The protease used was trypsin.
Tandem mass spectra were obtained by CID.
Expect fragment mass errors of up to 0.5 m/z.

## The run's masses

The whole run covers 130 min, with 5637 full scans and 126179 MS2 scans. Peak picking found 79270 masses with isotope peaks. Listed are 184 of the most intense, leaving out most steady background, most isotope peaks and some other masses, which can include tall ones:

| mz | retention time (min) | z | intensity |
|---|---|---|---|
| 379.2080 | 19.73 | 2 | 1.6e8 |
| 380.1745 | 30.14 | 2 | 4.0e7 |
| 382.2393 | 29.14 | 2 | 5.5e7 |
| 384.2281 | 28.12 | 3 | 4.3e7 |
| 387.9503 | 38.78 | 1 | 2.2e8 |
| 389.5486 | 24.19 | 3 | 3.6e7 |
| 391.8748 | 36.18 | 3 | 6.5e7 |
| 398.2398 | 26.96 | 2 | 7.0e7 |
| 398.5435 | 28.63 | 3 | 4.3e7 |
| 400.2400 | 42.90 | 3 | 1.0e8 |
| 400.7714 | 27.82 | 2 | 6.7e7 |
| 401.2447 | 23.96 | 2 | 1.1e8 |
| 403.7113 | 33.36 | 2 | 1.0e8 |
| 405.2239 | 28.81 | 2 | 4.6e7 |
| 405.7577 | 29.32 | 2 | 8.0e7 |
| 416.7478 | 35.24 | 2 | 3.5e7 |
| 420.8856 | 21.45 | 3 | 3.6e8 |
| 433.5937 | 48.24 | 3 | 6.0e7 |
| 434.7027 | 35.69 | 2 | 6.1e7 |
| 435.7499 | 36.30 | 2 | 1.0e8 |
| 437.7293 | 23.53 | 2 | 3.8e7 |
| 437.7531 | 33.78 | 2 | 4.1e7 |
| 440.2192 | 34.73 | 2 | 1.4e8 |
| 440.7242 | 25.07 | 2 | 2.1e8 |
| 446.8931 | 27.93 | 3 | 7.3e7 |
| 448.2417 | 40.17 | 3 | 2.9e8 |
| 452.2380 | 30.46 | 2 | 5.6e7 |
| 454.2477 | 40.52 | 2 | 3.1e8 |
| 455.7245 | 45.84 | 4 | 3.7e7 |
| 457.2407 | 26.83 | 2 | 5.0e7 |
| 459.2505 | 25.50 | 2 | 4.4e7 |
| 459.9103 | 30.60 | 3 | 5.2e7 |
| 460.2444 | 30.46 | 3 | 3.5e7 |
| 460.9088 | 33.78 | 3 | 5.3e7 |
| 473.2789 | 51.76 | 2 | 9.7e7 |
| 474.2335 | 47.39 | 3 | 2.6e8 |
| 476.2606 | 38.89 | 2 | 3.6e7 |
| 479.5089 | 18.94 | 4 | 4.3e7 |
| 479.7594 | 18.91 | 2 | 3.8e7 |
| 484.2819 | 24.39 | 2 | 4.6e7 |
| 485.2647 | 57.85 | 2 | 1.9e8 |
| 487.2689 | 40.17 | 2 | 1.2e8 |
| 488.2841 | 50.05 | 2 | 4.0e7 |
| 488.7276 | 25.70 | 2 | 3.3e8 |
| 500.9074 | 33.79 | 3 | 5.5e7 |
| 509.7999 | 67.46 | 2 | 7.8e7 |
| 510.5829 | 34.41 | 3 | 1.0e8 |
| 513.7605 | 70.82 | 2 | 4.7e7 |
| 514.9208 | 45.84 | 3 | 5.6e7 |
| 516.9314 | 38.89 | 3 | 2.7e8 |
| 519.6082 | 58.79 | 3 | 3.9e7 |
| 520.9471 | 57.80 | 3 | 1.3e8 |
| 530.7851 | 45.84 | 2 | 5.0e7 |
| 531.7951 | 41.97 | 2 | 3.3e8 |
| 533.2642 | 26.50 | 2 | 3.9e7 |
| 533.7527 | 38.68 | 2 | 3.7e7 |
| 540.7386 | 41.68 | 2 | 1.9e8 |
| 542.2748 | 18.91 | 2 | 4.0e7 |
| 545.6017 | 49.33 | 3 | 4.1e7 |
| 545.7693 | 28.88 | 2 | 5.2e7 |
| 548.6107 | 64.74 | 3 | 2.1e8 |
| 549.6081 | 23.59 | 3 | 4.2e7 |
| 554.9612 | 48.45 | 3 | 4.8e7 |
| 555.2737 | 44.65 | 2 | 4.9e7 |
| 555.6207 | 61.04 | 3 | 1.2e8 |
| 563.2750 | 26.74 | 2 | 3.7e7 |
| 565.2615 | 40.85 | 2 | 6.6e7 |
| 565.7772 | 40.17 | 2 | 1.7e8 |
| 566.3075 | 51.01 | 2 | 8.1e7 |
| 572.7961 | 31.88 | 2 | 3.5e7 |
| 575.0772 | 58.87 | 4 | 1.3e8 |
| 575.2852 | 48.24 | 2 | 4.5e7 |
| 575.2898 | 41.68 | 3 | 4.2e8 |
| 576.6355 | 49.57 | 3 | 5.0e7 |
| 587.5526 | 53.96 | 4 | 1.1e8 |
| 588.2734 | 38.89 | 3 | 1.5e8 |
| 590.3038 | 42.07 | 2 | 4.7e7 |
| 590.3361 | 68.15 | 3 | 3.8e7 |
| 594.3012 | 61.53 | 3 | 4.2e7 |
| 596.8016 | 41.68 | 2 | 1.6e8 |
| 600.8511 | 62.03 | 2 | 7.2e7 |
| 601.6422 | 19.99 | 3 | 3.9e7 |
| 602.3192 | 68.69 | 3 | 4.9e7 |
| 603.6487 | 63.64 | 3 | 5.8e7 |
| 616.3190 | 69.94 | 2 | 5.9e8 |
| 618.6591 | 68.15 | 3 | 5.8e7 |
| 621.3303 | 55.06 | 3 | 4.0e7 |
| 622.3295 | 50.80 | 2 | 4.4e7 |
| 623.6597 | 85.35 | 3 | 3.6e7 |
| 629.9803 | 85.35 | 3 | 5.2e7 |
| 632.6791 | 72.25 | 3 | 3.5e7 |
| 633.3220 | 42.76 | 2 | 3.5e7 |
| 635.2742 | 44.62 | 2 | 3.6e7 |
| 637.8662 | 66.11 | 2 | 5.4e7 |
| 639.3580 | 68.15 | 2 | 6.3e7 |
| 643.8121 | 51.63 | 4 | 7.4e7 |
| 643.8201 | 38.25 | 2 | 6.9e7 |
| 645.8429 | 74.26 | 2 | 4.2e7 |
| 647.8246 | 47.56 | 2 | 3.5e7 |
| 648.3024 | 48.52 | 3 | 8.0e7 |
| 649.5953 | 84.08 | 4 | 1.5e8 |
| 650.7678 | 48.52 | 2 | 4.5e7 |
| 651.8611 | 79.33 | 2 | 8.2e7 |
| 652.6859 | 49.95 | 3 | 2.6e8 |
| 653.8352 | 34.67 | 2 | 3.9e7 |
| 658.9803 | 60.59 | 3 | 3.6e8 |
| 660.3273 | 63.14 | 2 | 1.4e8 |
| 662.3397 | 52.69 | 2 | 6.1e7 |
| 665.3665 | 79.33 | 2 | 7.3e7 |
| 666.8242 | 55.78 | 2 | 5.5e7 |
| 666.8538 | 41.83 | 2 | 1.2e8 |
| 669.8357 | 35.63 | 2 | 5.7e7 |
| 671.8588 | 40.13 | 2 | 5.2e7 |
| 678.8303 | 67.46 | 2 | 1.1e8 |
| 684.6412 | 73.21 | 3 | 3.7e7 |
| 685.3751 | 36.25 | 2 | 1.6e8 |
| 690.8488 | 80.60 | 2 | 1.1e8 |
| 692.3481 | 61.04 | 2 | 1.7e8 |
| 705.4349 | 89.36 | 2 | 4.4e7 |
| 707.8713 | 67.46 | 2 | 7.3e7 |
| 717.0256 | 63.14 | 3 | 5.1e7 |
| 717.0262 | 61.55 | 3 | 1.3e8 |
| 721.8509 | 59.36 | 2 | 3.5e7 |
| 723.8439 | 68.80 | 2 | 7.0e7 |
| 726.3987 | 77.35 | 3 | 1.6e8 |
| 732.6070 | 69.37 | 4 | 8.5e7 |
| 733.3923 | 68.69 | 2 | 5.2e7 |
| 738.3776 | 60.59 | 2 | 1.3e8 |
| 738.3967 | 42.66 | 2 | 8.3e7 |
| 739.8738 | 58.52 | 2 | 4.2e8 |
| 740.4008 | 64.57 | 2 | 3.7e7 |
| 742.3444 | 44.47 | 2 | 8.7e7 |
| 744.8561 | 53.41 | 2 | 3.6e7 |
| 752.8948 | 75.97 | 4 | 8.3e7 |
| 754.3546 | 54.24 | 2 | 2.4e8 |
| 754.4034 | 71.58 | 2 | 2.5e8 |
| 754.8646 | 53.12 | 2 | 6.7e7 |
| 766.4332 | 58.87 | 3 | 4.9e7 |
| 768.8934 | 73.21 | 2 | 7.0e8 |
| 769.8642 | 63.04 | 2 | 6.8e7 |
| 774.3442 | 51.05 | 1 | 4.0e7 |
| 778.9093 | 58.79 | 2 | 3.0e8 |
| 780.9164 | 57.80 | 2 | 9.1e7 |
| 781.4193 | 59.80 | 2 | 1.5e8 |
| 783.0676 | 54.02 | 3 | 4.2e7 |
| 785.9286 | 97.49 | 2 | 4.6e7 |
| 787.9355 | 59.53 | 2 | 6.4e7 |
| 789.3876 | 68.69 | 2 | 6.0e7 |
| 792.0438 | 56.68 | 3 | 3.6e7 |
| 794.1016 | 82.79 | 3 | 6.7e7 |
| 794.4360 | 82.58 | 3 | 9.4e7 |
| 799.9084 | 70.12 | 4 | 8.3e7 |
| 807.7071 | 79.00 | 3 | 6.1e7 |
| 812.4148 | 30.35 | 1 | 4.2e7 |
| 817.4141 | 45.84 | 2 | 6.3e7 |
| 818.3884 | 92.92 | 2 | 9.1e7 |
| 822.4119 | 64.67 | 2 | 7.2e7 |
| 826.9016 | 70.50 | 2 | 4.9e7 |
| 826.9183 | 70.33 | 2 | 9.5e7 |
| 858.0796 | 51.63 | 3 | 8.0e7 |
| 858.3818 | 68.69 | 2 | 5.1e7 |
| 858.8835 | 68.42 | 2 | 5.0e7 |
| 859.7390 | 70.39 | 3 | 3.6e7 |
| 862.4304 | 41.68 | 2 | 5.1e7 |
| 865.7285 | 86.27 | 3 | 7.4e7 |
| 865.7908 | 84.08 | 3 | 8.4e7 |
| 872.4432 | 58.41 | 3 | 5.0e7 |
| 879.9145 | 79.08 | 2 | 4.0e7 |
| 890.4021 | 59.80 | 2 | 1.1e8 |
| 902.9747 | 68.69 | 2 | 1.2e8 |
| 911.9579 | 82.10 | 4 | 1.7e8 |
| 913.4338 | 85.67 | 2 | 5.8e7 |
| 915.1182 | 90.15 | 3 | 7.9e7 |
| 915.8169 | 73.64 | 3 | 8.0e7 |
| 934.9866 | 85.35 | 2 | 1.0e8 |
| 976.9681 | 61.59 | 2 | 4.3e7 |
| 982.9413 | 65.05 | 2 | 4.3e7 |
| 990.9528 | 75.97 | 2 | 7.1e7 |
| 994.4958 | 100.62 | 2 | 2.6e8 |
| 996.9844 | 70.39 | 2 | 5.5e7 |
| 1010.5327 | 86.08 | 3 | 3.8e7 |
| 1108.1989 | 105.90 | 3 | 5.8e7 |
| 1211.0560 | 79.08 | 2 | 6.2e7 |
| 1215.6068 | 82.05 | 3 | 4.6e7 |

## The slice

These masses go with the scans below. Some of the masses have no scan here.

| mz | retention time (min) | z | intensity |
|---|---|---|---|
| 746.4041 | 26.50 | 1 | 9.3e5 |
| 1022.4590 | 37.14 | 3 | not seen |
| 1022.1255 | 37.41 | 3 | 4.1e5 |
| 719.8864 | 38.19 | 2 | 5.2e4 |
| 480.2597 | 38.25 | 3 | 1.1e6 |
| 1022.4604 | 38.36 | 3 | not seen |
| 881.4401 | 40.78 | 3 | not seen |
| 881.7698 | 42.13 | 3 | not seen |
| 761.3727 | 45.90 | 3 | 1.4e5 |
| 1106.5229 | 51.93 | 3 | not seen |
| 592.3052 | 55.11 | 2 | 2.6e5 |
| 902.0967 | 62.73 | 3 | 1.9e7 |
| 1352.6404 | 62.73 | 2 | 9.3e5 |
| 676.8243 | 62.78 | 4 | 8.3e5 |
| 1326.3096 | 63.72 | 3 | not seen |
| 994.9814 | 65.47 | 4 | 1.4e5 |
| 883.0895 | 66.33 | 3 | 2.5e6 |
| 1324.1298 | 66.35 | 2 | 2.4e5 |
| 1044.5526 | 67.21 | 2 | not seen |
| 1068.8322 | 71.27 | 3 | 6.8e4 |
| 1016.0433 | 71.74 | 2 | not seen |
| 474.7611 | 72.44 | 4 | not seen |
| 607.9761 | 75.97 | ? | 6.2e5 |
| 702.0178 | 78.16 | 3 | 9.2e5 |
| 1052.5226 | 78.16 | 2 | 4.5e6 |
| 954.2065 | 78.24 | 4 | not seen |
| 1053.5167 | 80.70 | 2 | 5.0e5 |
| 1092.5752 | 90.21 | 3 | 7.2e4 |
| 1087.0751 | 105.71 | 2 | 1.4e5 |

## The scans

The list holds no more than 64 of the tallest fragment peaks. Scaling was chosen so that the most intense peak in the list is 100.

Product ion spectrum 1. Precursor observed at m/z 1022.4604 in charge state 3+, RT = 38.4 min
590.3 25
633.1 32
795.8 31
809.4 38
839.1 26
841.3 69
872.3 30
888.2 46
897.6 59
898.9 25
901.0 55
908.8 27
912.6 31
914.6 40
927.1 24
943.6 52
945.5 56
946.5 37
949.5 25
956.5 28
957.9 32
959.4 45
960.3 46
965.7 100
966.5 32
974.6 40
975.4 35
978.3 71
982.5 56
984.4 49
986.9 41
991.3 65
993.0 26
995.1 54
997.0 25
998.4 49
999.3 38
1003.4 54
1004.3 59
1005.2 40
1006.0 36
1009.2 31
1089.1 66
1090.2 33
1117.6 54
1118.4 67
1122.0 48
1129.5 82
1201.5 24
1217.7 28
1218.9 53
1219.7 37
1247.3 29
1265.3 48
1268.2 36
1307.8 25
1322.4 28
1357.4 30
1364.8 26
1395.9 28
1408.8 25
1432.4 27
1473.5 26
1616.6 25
Call: ETPWHGQGQDQGQGPSQESAAEQGAVEKQ with an M+1 precursor - long shot, 35%
Annotated peaks:
  872.3 y17++
  888.2 y8
  901.0 y18++
  945.5 y27+++
  959.4 y9
  974.6 b18++
  1089.1 b21++
  1117.6 y11
  1217.7 b23++
  1322.4 b26-H2O++ or b26-NH3++
  1395.9 b27++
  1432.4 b13-NH3

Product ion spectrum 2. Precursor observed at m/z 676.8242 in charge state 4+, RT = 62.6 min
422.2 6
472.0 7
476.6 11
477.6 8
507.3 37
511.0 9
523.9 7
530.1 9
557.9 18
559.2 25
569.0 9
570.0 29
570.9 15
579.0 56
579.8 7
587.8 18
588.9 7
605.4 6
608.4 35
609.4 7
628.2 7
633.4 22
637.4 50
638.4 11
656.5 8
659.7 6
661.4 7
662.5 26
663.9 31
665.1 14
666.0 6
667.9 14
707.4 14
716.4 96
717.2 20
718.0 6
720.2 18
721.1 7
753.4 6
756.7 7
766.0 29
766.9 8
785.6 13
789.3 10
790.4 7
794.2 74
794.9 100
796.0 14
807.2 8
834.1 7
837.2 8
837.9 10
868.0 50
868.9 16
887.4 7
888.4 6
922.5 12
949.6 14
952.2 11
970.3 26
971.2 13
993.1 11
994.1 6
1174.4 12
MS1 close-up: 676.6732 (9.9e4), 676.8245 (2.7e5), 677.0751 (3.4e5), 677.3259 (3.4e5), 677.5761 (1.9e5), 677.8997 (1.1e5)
Call: STEEC[Carbamidomethyl]LSYFGVSETTGLTPDQVKR - near certain, 99%
Annotated peaks:
  422.2 y7++
  507.3 y9++
  530.1 y15+++ or y4
  557.9 y10++
  579.0 y16+++
  608.4 y11++
  637.4 b11++
  662.5 y18+++
  716.4 y13++
  720.2 b6
  721.1 b6 iso1
  766.0 y14++
  785.6 y15-H2O++
  789.3 b7-H2O
  794.9 y15++
  807.2 b7
  868.0 y16++
  922.5 b17-H2O++
  949.6 y17++
  970.3 b8
  971.2 b8 iso1
  993.1 y18++
  1174.4 b10

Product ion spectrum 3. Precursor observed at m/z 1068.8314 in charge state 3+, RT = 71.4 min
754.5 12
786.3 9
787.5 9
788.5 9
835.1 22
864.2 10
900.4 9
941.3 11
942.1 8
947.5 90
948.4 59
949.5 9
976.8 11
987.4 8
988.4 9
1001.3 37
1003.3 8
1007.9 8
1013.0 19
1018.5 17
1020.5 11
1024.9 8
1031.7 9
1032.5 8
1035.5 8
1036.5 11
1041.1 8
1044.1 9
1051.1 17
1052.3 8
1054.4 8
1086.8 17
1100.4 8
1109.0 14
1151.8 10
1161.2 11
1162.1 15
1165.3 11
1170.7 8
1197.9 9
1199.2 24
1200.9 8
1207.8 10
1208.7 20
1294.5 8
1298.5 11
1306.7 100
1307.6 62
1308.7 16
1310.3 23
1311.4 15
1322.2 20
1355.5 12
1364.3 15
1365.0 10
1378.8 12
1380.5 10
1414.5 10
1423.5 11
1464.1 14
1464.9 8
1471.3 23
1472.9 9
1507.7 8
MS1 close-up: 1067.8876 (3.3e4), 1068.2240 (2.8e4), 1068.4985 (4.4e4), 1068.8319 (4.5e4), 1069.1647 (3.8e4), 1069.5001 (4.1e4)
Call: IYAEDPDNNFMPGAGPLVHLSTPSADMSTR with an M+1 precursor - long shot, 35%
Annotated peaks:
  786.3 b7-H2O
  835.1 y16++
  864.2 y8
  900.4 b8-H2O
  947.5 y19++
  1013.0 y20++
  1086.8 y21++
  1170.7 b22++
  1200.9 y23++
  1306.7 y25++
  1364.3 y26++
  1464.1 y28++

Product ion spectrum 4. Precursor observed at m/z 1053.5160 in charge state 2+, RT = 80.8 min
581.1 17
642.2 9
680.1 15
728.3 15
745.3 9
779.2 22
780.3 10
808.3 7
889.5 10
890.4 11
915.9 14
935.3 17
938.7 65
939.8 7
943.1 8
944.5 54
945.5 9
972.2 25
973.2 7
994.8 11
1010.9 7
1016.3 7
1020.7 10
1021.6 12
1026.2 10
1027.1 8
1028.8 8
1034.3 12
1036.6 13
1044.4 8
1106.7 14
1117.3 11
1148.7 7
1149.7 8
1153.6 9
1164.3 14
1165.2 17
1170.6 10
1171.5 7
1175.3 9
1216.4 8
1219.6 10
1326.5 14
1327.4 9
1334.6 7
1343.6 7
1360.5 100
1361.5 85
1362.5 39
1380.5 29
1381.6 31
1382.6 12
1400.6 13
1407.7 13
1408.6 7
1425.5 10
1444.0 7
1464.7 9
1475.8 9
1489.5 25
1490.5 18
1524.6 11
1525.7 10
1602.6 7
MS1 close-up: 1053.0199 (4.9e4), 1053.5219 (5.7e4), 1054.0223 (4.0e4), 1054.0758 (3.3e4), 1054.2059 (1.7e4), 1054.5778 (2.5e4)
Call: GMSLNLEPDNVGVVVFGN[Deamidated]DK with an M+1 precursor - very likely, 90%
Annotated peaks:
  581.1 y5
  680.1 y6
  728.3 b7-NH3
  745.3 b7 or y14++
  779.2 y7
  780.3 y7 iso1
  935.3 y9
  1016.3 y10-H2O
  1034.3 y10
  1326.5 b13
  1327.4 b13 iso1
  1343.6 y13-NH3
  1360.5 y13
  1361.5 y13 iso1
  1425.5 b14
  1489.5 y14
  1490.5 y14 iso1
  1524.6 b15
  1525.7 b15 iso1
  1602.6 y15

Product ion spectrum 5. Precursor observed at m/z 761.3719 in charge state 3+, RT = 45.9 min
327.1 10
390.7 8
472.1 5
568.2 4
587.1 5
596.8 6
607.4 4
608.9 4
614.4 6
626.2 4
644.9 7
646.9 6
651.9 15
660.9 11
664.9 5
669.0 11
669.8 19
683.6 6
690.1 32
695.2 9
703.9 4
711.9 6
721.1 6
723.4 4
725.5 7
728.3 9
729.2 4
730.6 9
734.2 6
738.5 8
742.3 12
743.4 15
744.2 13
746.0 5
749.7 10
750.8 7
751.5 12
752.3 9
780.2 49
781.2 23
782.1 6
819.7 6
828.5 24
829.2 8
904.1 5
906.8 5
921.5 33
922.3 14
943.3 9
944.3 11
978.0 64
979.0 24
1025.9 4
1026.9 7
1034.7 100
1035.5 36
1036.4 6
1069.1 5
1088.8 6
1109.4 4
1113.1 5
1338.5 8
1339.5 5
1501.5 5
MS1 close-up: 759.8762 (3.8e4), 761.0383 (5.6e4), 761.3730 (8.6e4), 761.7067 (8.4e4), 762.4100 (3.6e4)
Call: NVIIWGN[Deamidated]HSSTQYPDVNHAK with an M+1 precursor - very likely, 90%
Annotated peaks:
  327.1 b3
  390.7 y7++
  568.2 y5
  596.8 b11-H2O++
  626.2 b5
  660.9 b12-H2O++
  664.9 y12-H2O++
  669.8 b12++
  690.1 y18+++
  742.3 y13++ or b13-H2O++
  751.5 b13++
  780.2 y7
  781.2 y7 iso1
  828.5 y15++
  906.8 b16++
  921.5 y16++
  943.3 y8
  978.0 y17++
  1034.7 y18++
  1109.4 b10
  1338.5 b12
  1339.5 b12 iso1
  1501.5 b13

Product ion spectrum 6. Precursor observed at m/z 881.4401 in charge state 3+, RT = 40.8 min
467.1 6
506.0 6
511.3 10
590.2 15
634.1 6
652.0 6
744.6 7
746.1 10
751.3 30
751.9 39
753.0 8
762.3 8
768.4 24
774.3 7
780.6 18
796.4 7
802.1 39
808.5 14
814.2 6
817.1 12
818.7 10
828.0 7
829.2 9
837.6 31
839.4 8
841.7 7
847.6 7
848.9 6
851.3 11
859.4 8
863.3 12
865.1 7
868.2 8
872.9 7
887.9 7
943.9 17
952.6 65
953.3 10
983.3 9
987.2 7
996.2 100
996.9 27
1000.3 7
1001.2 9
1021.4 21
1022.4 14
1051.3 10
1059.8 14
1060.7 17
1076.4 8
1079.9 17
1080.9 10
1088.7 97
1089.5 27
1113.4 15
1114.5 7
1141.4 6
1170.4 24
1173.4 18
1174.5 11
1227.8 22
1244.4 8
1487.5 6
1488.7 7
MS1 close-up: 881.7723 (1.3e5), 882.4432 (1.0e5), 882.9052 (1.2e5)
Call: TSDYGQSETATPALAQPQPAKPVER - near certain, 99%
Annotated peaks:
  467.1 b4
  511.3 y9++
  634.1 b6-H2O
  751.9 y14++
  780.6 y22+++
  796.4 y7
  802.1 y15++
  837.6 y16++
  851.3 b8-NH3 or b17-H2O++
  868.2 b8
  887.9 y17++
  952.6 y18++
  987.2 y19-H2O++
  996.2 y19++
  1021.4 y9
  1088.7 y21++
  1113.4 a11
  1141.4 b11
  1170.4 y22++ or b23++
  1227.8 y23++

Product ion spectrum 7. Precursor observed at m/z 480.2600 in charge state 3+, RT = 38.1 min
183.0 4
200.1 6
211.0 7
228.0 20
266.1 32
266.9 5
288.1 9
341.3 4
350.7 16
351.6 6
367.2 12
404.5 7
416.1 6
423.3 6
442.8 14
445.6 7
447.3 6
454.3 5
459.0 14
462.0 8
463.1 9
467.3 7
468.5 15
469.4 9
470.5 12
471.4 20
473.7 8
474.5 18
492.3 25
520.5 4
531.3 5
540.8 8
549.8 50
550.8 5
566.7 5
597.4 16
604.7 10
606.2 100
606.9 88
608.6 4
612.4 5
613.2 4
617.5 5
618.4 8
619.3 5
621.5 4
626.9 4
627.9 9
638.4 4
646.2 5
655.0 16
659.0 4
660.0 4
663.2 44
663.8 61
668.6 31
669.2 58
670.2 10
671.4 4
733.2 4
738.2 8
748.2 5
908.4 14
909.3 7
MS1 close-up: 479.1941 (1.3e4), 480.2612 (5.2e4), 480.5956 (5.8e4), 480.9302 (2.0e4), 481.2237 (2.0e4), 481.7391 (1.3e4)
Call: LNIDHLSDDKLR - near certain, 99%
Annotated peaks:
  200.1 a2
  228.0 b2
  266.1 y4++
  288.1 y2
  341.3 b3
  367.2 y6++ or y9+++
  442.8 y11+++
  474.5 precursor-H2O+++
  492.3 y8++
  531.3 y4
  540.8 y9-H2O++
  549.8 y9++
  597.4 y10-H2O++
  606.2 y10++
  663.8 y11++
  733.2 y6
  908.4 b8
  909.3 b8 iso1

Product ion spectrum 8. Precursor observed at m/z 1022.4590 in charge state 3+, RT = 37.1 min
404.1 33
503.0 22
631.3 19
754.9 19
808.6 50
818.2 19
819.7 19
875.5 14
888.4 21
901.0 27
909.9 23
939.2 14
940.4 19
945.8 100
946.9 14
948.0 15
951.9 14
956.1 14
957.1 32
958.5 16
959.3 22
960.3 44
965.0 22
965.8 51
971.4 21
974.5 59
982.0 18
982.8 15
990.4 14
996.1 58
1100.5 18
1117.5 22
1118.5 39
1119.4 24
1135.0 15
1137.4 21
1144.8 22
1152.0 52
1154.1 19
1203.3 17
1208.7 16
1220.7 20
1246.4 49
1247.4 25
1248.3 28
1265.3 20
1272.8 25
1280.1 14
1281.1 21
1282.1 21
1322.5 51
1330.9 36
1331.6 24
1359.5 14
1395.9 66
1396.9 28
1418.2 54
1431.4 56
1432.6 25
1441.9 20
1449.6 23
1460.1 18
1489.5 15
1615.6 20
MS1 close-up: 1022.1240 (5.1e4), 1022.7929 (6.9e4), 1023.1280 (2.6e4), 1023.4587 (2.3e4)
Call: ETPWHGQGQDQGQGPSQESAAEQGAVEKQ with an M+1 precursor - toss-up, 55%; or ETPWHGQGQ[Deamidated]DQGQGPSQESAAEQGAVEKQ - long shot, 15%; or ETPWHGQ[Deamidated]GQDQGQGPSQESAAEQGAVEKQ - long shot, 10%
Annotated peaks, taking the likeliest candidate:
  404.1 y3
  631.3 y6
  808.6 y16++
  818.2 b7-H2O
  888.4 y8
  901.0 y18++ or b17-H2O++
  909.9 b17++
  945.8 y27+++
  956.1 y19-H2O++
  959.3 y9
  965.0 y19++
  974.5 b18++
  1100.5 y11-NH3
  1117.5 y11
  1118.5 b10-H2O
  1119.4 b10-H2O iso1
  1208.7 b23-H2O++
  1246.4 y12
  1247.4 y12 iso1
  1330.9 b26++
  1395.9 b27++
  1449.6 b13
  1615.6 y16

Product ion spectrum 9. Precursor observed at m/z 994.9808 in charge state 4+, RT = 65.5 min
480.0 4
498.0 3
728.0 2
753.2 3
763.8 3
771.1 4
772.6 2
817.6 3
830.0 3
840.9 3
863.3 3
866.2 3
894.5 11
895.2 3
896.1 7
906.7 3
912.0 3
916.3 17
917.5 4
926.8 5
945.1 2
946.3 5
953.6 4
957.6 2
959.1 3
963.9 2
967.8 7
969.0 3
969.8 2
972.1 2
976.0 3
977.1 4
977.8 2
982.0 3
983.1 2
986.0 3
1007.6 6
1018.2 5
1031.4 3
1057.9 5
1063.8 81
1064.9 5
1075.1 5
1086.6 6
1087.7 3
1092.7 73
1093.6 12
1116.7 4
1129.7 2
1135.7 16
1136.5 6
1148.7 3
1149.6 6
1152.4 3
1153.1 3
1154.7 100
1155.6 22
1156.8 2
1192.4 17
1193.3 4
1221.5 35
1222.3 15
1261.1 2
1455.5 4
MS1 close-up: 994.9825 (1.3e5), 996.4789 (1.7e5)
Call: EWSLGESPAGGEEQDKQNAN[Deamidated]SQLSTLFVEKPQTGSVK - toss-up, 40%; or EWSLGESPAGGEEQDKQN[Deamidated]ANSQLSTLFVEKPQTGSVK - long shot, 15%; or EWSLGESPAGGEEQDKQNANSQ[Deamidated]LSTLFVEKPQTGSVK - long shot, 10%; or EWSLGESPAGGEEQDKQNANSQLSTLFVEKPQ[Deamidated]TGSVK - long shot, 5%
Annotated peaks, taking the likeliest candidate:
  957.6 b9
  972.1 b18++
  1018.2 y19++
  1063.8 y30+++
  1075.1 y20++
  1092.7 y31+++
  1135.7 y32+++
  1154.7 y33+++
  1192.4 y34+++
  1221.5 y35+++

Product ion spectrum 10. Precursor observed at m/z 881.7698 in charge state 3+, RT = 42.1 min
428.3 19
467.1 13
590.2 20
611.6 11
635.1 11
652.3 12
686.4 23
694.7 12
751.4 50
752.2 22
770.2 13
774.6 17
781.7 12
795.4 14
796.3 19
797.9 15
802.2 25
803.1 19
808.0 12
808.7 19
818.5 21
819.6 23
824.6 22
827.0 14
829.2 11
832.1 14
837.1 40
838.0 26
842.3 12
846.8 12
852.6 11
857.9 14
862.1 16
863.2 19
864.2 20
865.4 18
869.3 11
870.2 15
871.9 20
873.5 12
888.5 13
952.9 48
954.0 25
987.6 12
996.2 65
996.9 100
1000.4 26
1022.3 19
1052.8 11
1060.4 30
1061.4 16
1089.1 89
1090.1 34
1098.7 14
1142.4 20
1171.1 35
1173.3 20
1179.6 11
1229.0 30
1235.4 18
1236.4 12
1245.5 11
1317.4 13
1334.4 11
Relative to scan 6, the neutral mass is about 0.99 Da heavier. Shared peaks include that scan's b4, y7, y18++ and y21++.
Call: TSDYGQSETATPALAQPQ[Deamidated]PAKPVER - toss-up, 60%; or TSDYGQSETATPALAQ[Deamidated]PQPAKPVER - long shot, 25%; or TSDYGQ[Deamidated]SETATPALAQPQPAKPVER - long shot, 5%
Annotated peaks, taking the likeliest candidate:
  467.1 b4
  652.3 b6
  796.3 y7
  888.5 y17++
  952.9 y18++
  996.9 y19++
  1022.3 b10-H2O or y9
  1089.1 y21++
  1171.1 y22++ or b23++
  1235.4 b24++

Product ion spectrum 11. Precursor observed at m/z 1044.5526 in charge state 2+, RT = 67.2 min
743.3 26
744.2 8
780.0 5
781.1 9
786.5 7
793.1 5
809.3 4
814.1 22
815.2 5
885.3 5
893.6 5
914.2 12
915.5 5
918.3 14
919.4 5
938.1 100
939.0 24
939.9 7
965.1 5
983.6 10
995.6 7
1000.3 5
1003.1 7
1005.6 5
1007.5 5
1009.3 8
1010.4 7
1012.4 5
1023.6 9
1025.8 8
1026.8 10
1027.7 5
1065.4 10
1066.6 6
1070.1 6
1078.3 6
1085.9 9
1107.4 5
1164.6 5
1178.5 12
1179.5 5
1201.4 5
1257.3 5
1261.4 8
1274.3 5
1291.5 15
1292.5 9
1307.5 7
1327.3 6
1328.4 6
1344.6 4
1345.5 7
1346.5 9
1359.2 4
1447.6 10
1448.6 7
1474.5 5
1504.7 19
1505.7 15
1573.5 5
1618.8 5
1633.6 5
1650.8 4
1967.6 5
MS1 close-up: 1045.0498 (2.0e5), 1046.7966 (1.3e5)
Call: VNPC[Carbamidomethyl]IGGVILFHETLYQK - near certain, 99%
Annotated peaks:
  781.1 y6
  809.3 y14++
  918.3 y7
  919.4 y7 iso1
  938.1 y16++
  1023.6 b10
  1065.4 y8
  1066.6 y8 iso1
  1178.5 y9
  1179.5 y9 iso1
  1291.5 y10
  1292.5 y10 iso1
  1307.5 b12
  1447.6 y12
  1448.6 y12 iso1
  1504.7 y13
  1505.7 y13 iso1
  1633.6 b15-NH3
  1650.8 b15

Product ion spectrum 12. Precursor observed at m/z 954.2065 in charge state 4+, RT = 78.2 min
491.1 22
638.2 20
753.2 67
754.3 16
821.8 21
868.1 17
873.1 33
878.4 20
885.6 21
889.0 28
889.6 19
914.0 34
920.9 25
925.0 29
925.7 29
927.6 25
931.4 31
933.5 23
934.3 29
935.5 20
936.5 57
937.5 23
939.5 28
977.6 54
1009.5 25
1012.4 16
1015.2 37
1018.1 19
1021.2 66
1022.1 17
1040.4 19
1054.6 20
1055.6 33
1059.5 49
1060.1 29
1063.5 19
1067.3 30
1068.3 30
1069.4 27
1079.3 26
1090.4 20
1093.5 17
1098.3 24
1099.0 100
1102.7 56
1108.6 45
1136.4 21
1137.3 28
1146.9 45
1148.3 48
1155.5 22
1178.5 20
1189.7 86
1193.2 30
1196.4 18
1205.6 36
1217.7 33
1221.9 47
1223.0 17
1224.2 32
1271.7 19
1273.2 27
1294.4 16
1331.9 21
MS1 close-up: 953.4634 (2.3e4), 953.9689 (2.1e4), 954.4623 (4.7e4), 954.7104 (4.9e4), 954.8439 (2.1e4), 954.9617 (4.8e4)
Call: NDKPVRAGQYDGLVELATIC[Carbamidomethyl]ALC[Carbamidomethyl]NDSSLDFNETK - very likely, 90%
Annotated peaks:
  491.1 y4
  638.2 y5
  753.2 y6
  754.3 y6 iso1
  821.8 b15++
  914.0 b17++
  925.7 b25+++
  1040.4 y9
  1108.6 b30+++
  1146.9 b31+++
  1155.5 y10
  1193.2 b22++
  1273.2 b23++

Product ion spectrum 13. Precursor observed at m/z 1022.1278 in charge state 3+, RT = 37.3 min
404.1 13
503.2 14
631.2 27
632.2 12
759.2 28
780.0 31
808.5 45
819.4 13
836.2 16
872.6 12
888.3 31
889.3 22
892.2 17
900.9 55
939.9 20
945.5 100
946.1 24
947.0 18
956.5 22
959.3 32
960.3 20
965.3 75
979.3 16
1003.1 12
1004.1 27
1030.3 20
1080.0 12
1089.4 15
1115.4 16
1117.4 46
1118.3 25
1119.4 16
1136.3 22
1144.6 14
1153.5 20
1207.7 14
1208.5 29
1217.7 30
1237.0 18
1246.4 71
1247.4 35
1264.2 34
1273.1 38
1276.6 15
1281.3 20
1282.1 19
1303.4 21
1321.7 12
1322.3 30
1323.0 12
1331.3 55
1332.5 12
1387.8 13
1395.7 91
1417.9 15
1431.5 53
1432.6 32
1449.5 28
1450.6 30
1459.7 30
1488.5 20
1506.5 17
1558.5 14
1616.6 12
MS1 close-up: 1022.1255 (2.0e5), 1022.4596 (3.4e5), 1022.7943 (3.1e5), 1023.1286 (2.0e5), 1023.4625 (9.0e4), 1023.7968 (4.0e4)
Call: ETPWHGQGQDQGQGPSQESAAEQGAVEKQ - near certain, 99%
Annotated peaks:
  404.1 y3
  503.2 y4
  631.2 y6
  632.2 y6 iso1
  759.2 y7
  780.0 y15++
  808.5 y16++
  836.2 b7
  872.6 y17++
  888.3 y8
  889.3 y8 iso1
  900.9 y18++
  945.5 y27+++
  959.3 y9
  960.3 y9 iso1
  965.3 y19++ or b18-H2O++
  1030.3 y10
  1080.0 b21-H2O++
  1089.4 b21++
  1115.4 y22++
  1117.4 y11
  1136.3 b10
  1144.6 b22-H2O++
  1153.5 b22++
  1207.7 y24++
  1208.5 b23-H2O++
  1217.7 b23++
  1237.0 b24-H2O++
  1246.4 y12
  1247.4 y12 iso1
  1281.3 b25++
  1303.4 b12-H2O
  1331.3 b26++
  1395.7 b27++
  1417.9 y27++
  1431.5 b13-H2O
  1432.6 b13-H2O iso1
  1449.5 b13
  1450.6 b28-H2O++
  1459.7 b28++
  1488.5 b14-H2O
  1506.5 b14
  1558.5 y15

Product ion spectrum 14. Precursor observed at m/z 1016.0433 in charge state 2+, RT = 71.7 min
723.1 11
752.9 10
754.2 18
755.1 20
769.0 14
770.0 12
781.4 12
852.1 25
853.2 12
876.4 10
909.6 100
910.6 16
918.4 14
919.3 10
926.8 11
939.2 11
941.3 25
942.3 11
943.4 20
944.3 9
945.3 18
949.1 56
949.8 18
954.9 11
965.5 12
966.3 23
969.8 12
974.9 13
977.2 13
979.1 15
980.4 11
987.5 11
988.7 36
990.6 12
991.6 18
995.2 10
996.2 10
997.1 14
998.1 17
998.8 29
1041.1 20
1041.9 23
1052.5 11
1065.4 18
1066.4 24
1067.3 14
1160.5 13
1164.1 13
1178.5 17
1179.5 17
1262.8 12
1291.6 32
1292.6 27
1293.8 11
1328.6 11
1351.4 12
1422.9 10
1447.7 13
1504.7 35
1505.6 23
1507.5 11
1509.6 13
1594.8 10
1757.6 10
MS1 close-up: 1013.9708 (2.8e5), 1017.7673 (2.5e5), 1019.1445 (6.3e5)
Against scan 11, the neutral mass is about 57.02 Da lighter. Shared peaks include that scan's y7, y8, y9, y10, y12 and y13. Moved by the same mass, divided by the ion's charge: that scan's y16++ to 909.6.
Call: VNPCIGGVILFHETLYQK - near certain, 99%
Annotated peaks:
  752.9 y13++
  909.6 y16++
  918.4 y7
  919.3 y7 iso1
  966.3 b10 or y17++
  1065.4 y8
  1178.5 y9
  1291.6 y10
  1292.6 y10 iso1
  1447.7 y12
  1504.7 y13
  1505.6 y13 iso1

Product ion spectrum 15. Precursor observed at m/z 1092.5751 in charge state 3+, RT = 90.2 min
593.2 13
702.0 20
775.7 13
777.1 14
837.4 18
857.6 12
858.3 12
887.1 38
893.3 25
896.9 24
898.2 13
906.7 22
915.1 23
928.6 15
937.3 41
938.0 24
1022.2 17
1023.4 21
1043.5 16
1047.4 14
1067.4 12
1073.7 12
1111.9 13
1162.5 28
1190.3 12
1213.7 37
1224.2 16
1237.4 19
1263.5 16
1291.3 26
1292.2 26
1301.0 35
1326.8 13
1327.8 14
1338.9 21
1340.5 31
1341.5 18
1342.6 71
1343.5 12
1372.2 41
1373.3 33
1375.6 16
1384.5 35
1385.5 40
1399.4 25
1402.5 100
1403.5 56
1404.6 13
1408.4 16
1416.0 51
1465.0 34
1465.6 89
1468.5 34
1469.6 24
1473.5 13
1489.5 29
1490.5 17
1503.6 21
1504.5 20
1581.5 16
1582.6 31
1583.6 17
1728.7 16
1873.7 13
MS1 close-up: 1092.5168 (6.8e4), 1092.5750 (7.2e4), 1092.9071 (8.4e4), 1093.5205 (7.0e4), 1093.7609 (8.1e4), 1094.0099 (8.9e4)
Call: C[Carbamidomethyl]FTELFVKEPPVLIVTPLEDQQVFVGDR - very likely, 90%
Annotated peaks:
  593.2 y5
  702.0 y12++
  837.4 b14++
  858.3 y15++
  887.1 b15++
  915.1 y16++
  928.6 b16-H2O++
  937.3 b16++
  1190.3 y21++
  1342.6 b23++
  1402.5 y12
  1403.5 y12 iso1
  1416.0 b24++
  1465.6 b25++
  1503.6 y13
  1504.5 y13 iso1

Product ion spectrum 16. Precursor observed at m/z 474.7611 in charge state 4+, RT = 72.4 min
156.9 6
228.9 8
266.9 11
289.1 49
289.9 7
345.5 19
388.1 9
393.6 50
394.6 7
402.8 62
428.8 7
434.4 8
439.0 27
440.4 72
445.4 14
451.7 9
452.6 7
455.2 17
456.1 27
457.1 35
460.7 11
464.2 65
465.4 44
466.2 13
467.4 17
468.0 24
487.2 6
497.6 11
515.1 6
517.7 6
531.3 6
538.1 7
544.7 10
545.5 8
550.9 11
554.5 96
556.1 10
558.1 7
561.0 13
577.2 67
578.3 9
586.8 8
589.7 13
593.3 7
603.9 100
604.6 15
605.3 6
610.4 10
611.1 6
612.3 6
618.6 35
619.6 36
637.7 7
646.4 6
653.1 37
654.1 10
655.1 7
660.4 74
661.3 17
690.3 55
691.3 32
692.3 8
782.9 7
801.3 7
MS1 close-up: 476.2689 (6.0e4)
Call: VEADLAGHGQEVLIGLFK - very likely, 90%
Annotated peaks:
  228.9 b2
  289.1 y5++
  457.1 y13+++
  464.2 y4
  554.5 b11++
  577.2 y5
  578.3 y5 iso1
  603.9 b12++
  660.4 b13++
  690.3 y6
  691.3 y6 iso1

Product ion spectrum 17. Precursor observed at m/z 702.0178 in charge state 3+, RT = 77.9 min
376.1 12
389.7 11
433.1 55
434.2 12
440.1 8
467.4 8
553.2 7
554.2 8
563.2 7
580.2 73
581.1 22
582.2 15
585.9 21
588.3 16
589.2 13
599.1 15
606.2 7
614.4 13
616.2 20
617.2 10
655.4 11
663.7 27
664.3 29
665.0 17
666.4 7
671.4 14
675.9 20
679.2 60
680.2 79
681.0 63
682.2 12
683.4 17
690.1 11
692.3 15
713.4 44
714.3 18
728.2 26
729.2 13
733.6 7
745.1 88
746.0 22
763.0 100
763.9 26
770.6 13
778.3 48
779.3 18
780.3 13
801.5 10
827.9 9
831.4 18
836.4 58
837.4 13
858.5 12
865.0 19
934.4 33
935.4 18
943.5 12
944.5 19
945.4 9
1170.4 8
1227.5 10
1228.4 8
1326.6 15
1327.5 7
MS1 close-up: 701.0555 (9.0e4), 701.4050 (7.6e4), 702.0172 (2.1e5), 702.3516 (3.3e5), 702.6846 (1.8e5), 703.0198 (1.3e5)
Call: GMSLNLEPDNVGVVVFGNDK - near certain, 99%
Annotated peaks:
  376.1 y3
  389.7 y7++
  433.1 y4
  434.2 y4 iso1
  563.2 y5-NH3
  580.2 y5
  581.1 y5 iso1
  585.9 b11++
  588.3 a6
  614.4 b12++
  616.2 b6
  617.2 b6 iso1
  664.3 b13++
  671.4 y13-H2O++
  679.2 y6
  680.2 y13++
  713.4 b14++
  745.1 y14++
  763.0 b15++
  778.3 y7
  779.3 y7 iso1
  801.5 y15++
  836.4 b16++
  858.5 y16++
  865.0 b17++
  934.4 y9
  935.4 y9 iso1
  1170.4 b11
  1227.5 b12
  1228.4 b12 iso1
  1326.6 b13
  1327.5 b13 iso1

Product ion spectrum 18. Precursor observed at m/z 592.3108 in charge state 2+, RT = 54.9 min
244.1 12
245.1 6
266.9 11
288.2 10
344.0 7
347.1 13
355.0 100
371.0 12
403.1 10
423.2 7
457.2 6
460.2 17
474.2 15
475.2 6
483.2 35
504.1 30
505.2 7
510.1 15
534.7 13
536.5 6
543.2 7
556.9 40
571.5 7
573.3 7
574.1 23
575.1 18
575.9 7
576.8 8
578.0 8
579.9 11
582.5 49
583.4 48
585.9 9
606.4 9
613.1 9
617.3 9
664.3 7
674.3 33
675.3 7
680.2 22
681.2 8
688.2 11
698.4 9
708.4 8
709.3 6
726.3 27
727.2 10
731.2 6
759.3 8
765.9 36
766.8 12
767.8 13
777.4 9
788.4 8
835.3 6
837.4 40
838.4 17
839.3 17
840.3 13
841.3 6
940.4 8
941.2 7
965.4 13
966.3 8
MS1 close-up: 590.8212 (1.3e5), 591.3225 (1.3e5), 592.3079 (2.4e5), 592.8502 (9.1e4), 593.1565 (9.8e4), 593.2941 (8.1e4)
Call: AFQYGITDLR - near certain, 99%
Annotated peaks:
  288.2 y2
  347.1 b3
  403.1 y3
  483.2 y8++
  504.1 y4
  505.2 y4 iso1
  510.1 b4
  556.9 y9++
  617.3 y5
  674.3 y6
  675.3 y6 iso1
  680.2 b6
  681.2 b6 iso1
  837.4 y7
  838.4 y7 iso1
  965.4 y8
  966.3 y8 iso1

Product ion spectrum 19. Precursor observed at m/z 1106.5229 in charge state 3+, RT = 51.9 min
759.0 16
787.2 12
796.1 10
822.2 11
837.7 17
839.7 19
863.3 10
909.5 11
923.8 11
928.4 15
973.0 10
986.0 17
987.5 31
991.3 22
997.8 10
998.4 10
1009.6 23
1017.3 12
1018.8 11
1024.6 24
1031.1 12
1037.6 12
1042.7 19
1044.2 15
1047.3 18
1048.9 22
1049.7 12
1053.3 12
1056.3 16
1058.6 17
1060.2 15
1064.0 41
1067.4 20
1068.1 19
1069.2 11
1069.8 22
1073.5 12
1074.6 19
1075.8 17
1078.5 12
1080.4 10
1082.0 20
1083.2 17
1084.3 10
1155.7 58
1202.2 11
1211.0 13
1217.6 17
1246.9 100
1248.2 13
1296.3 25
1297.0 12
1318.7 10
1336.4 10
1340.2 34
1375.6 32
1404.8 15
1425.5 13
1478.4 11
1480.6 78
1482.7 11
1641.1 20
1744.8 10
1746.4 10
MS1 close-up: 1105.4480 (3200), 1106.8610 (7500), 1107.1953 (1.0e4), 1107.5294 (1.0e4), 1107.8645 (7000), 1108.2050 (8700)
Call: unassigned

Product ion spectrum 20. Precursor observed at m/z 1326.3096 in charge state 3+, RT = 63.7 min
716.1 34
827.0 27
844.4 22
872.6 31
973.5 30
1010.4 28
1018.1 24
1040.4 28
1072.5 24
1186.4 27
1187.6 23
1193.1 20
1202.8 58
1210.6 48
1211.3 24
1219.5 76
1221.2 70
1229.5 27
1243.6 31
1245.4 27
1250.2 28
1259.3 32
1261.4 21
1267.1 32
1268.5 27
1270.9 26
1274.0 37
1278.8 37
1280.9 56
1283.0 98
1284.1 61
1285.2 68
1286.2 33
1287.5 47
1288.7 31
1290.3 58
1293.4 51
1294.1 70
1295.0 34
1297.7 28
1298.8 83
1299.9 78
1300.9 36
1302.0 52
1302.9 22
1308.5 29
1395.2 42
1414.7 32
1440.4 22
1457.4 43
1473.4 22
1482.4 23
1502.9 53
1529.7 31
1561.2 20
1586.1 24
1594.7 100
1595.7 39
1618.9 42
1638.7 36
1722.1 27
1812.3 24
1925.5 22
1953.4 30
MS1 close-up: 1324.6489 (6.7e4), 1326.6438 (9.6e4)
Call: EWSLGESPAGGEEQDKQNAN[Deamidated]SQLSTLFVEKPQTGSVK - long shot, 25%; or EWSLGESPAGGEEQDKQNANSQ[Deamidated]LSTLFVEKPQTGSVK - long shot, 25%; or EWSLGESPAGGEEQ[Deamidated]DKQNANSQLSTLFVEKPQTGSVK - long shot, 10%; or EWSLGESPAGGEEQDKQN[Deamidated]ANSQLSTLFVEKPQTGSVK - long shot, 10%
Annotated peaks, taking the likeliest candidate:
  844.4 y8
  973.5 y9
  1018.1 y19++
  1072.5 y10
  1219.5 y11
  1229.5 b23++
  1457.4 b14
  1473.4 y27-H2O++
  1482.4 y27++
  1502.9 b28++
  1594.7 y30++
  1638.7 y31++

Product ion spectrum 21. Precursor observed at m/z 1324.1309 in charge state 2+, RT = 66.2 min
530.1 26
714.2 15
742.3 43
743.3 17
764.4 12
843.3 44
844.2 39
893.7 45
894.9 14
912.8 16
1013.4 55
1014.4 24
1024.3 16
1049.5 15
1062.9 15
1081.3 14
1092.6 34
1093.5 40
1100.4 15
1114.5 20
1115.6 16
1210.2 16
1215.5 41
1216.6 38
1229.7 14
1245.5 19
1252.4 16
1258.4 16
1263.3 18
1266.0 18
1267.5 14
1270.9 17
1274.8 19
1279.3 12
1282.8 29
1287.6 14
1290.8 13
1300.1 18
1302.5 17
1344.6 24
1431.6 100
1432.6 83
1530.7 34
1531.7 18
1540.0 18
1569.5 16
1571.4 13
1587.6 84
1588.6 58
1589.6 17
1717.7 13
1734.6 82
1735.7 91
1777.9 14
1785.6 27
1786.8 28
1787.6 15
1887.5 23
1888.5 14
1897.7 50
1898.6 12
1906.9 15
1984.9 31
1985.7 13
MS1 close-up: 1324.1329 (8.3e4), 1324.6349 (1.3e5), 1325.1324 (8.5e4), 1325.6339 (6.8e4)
Call: STEECLSYFGVSETTGLTPDQVKR - near certain, 99%
Annotated peaks:
  530.1 y4
  742.3 y6
  743.3 y6 iso1
  843.3 y7
  1013.4 y9
  1014.4 y9 iso1
  1049.5 y19++
  1114.5 y10
  1115.6 y10 iso1
  1215.5 y11
  1216.6 y11 iso1
  1344.6 y12
  1431.6 y13
  1432.6 y13 iso1
  1530.7 y14
  1531.7 y14 iso1
  1587.6 y15
  1588.6 y15 iso1
  1717.7 y16-NH3
  1734.6 y16
  1735.7 y16 iso1
  1887.5 b18-H2O
  1888.5 b18-H2O iso1
  1897.7 y17
  1898.6 y17 iso1
  1984.9 y18
  1985.7 y18 iso1

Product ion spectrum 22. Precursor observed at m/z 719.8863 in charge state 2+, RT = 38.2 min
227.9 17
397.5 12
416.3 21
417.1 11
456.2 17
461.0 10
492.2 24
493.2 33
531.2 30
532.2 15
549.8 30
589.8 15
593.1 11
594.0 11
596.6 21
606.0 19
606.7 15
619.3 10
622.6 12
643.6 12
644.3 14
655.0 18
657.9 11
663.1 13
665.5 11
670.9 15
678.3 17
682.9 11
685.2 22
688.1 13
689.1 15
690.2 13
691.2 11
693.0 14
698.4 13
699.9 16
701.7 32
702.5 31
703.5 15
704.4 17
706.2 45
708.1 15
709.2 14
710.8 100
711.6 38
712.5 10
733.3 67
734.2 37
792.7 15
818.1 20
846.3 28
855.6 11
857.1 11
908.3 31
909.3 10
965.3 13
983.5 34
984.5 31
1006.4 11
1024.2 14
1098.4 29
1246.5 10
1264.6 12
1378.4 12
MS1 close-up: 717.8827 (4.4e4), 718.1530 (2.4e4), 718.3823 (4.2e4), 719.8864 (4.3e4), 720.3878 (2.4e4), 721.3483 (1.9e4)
The same neutral mass as scan 7, at another charge and at about the same time. Shared peaks include scan 7's b2, b8, y4, y6, y8++ and y9++.
Call: LNIDHLSDDKLR - near certain, 99%
Annotated peaks:
  227.9 b2
  416.3 y3
  456.2 b4
  492.2 y8++
  531.2 y4
  549.8 y9++
  593.1 b5
  706.2 b6
  710.8 precursor-H2O++
  733.3 y6
  734.2 y6 iso1
  846.3 y7
  908.3 b8
  909.3 b8 iso1
  965.3 y8-H2O
  983.5 y8
  1006.4 b9-NH3
  1098.4 y9
  1246.5 b11-H2O
  1264.6 b11

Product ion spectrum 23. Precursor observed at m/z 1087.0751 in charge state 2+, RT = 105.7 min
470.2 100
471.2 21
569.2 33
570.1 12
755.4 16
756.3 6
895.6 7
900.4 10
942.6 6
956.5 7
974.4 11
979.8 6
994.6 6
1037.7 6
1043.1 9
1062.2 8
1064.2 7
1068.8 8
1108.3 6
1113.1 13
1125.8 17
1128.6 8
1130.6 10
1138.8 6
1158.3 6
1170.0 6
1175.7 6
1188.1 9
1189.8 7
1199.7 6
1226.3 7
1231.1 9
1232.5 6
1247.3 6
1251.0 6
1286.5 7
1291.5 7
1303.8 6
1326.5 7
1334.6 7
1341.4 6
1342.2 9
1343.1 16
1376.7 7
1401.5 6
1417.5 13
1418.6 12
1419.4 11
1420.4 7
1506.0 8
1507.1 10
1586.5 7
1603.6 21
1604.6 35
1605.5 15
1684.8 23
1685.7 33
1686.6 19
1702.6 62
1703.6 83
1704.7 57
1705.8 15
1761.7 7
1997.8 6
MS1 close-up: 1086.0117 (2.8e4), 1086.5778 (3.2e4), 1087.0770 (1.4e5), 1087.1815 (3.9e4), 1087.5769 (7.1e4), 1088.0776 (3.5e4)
Call: TLWTILDVTDQ[Deamidated]MWVPVVR - very likely, 85%
Annotated peaks:
  470.2 y4
  471.2 y4 iso1
  569.2 y5
  570.1 y5 iso1
  755.4 y6
  756.3 y6 iso1
  942.6 b8
  1401.5 b12-NH3
  1586.5 b13-H2O
  1604.6 b13
  1605.5 b13 iso1
  1685.7 b14-H2O
  1686.6 b14-H2O iso1
  1703.6 b14
  1704.7 b14 iso1

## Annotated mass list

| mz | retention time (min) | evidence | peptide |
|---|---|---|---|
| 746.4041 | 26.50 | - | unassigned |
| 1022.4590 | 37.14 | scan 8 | ETPWHGQGQDQGQGPSQESAAEQGAVEKQ with an M+1 precursor (uncertain) |
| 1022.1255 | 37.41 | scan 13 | ETPWHGQGQDQGQGPSQESAAEQGAVEKQ |
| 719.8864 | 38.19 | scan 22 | LNIDHLSDDKLR |
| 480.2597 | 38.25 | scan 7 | LNIDHLSDDKLR |
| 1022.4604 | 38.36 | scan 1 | ETPWHGQGQDQGQGPSQESAAEQGAVEKQ with an M+1 precursor (only a guess) |
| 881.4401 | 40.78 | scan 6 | TSDYGQSETATPALAQPQPAKPVER |
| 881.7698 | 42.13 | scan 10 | TSDYGQSETATPALAQPQ[Deamidated]PAKPVER (site uncertain) |
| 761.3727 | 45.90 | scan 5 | NVIIWGN[Deamidated]HSSTQYPDVNHAK with an M+1 precursor |
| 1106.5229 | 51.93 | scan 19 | unassigned |
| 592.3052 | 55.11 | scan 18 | AFQYGITDLR |
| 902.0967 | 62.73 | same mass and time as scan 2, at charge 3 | STEEC[Carbamidomethyl]LSYFGVSETTGLTPDQVKR |
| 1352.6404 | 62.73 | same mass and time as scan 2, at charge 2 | STEEC[Carbamidomethyl]LSYFGVSETTGLTPDQVKR |
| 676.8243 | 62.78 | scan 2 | STEEC[Carbamidomethyl]LSYFGVSETTGLTPDQVKR |
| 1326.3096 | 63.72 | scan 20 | EWSLGESPAGGEEQDKQNAN[Deamidated]SQLSTLFVEKPQTGSVK (only a guess) |
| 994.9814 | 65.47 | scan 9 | EWSLGESPAGGEEQDKQNAN[Deamidated]SQLSTLFVEKPQTGSVK (only a guess) |
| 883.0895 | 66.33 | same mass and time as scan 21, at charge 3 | STEECLSYFGVSETTGLTPDQVKR |
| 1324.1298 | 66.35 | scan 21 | STEECLSYFGVSETTGLTPDQVKR |
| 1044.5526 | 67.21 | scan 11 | VNPC[Carbamidomethyl]IGGVILFHETLYQK |
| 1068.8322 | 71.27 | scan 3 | IYAEDPDNNFMPGAGPLVHLSTPSADMSTR with an M+1 precursor (only a guess) |
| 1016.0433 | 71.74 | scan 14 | VNPCIGGVILFHETLYQK |
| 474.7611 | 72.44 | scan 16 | VEADLAGHGQEVLIGLFK |
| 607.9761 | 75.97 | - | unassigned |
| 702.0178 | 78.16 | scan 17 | GMSLNLEPDNVGVVVFGNDK |
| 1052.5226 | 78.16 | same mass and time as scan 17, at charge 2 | GMSLNLEPDNVGVVVFGNDK |
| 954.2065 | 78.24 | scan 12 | NDKPVRAGQYDGLVELATIC[Carbamidomethyl]ALC[Carbamidomethyl]NDSSLDFNETK |
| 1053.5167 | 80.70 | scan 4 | GMSLNLEPDNVGVVVFGN[Deamidated]DK with an M+1 precursor |
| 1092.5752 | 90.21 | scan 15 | C[Carbamidomethyl]FTELFVKEPPVLIVTPLEDQQVFVGDR |
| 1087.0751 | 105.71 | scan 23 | TLWTILDVTDQ[Deamidated]MWVPVVR |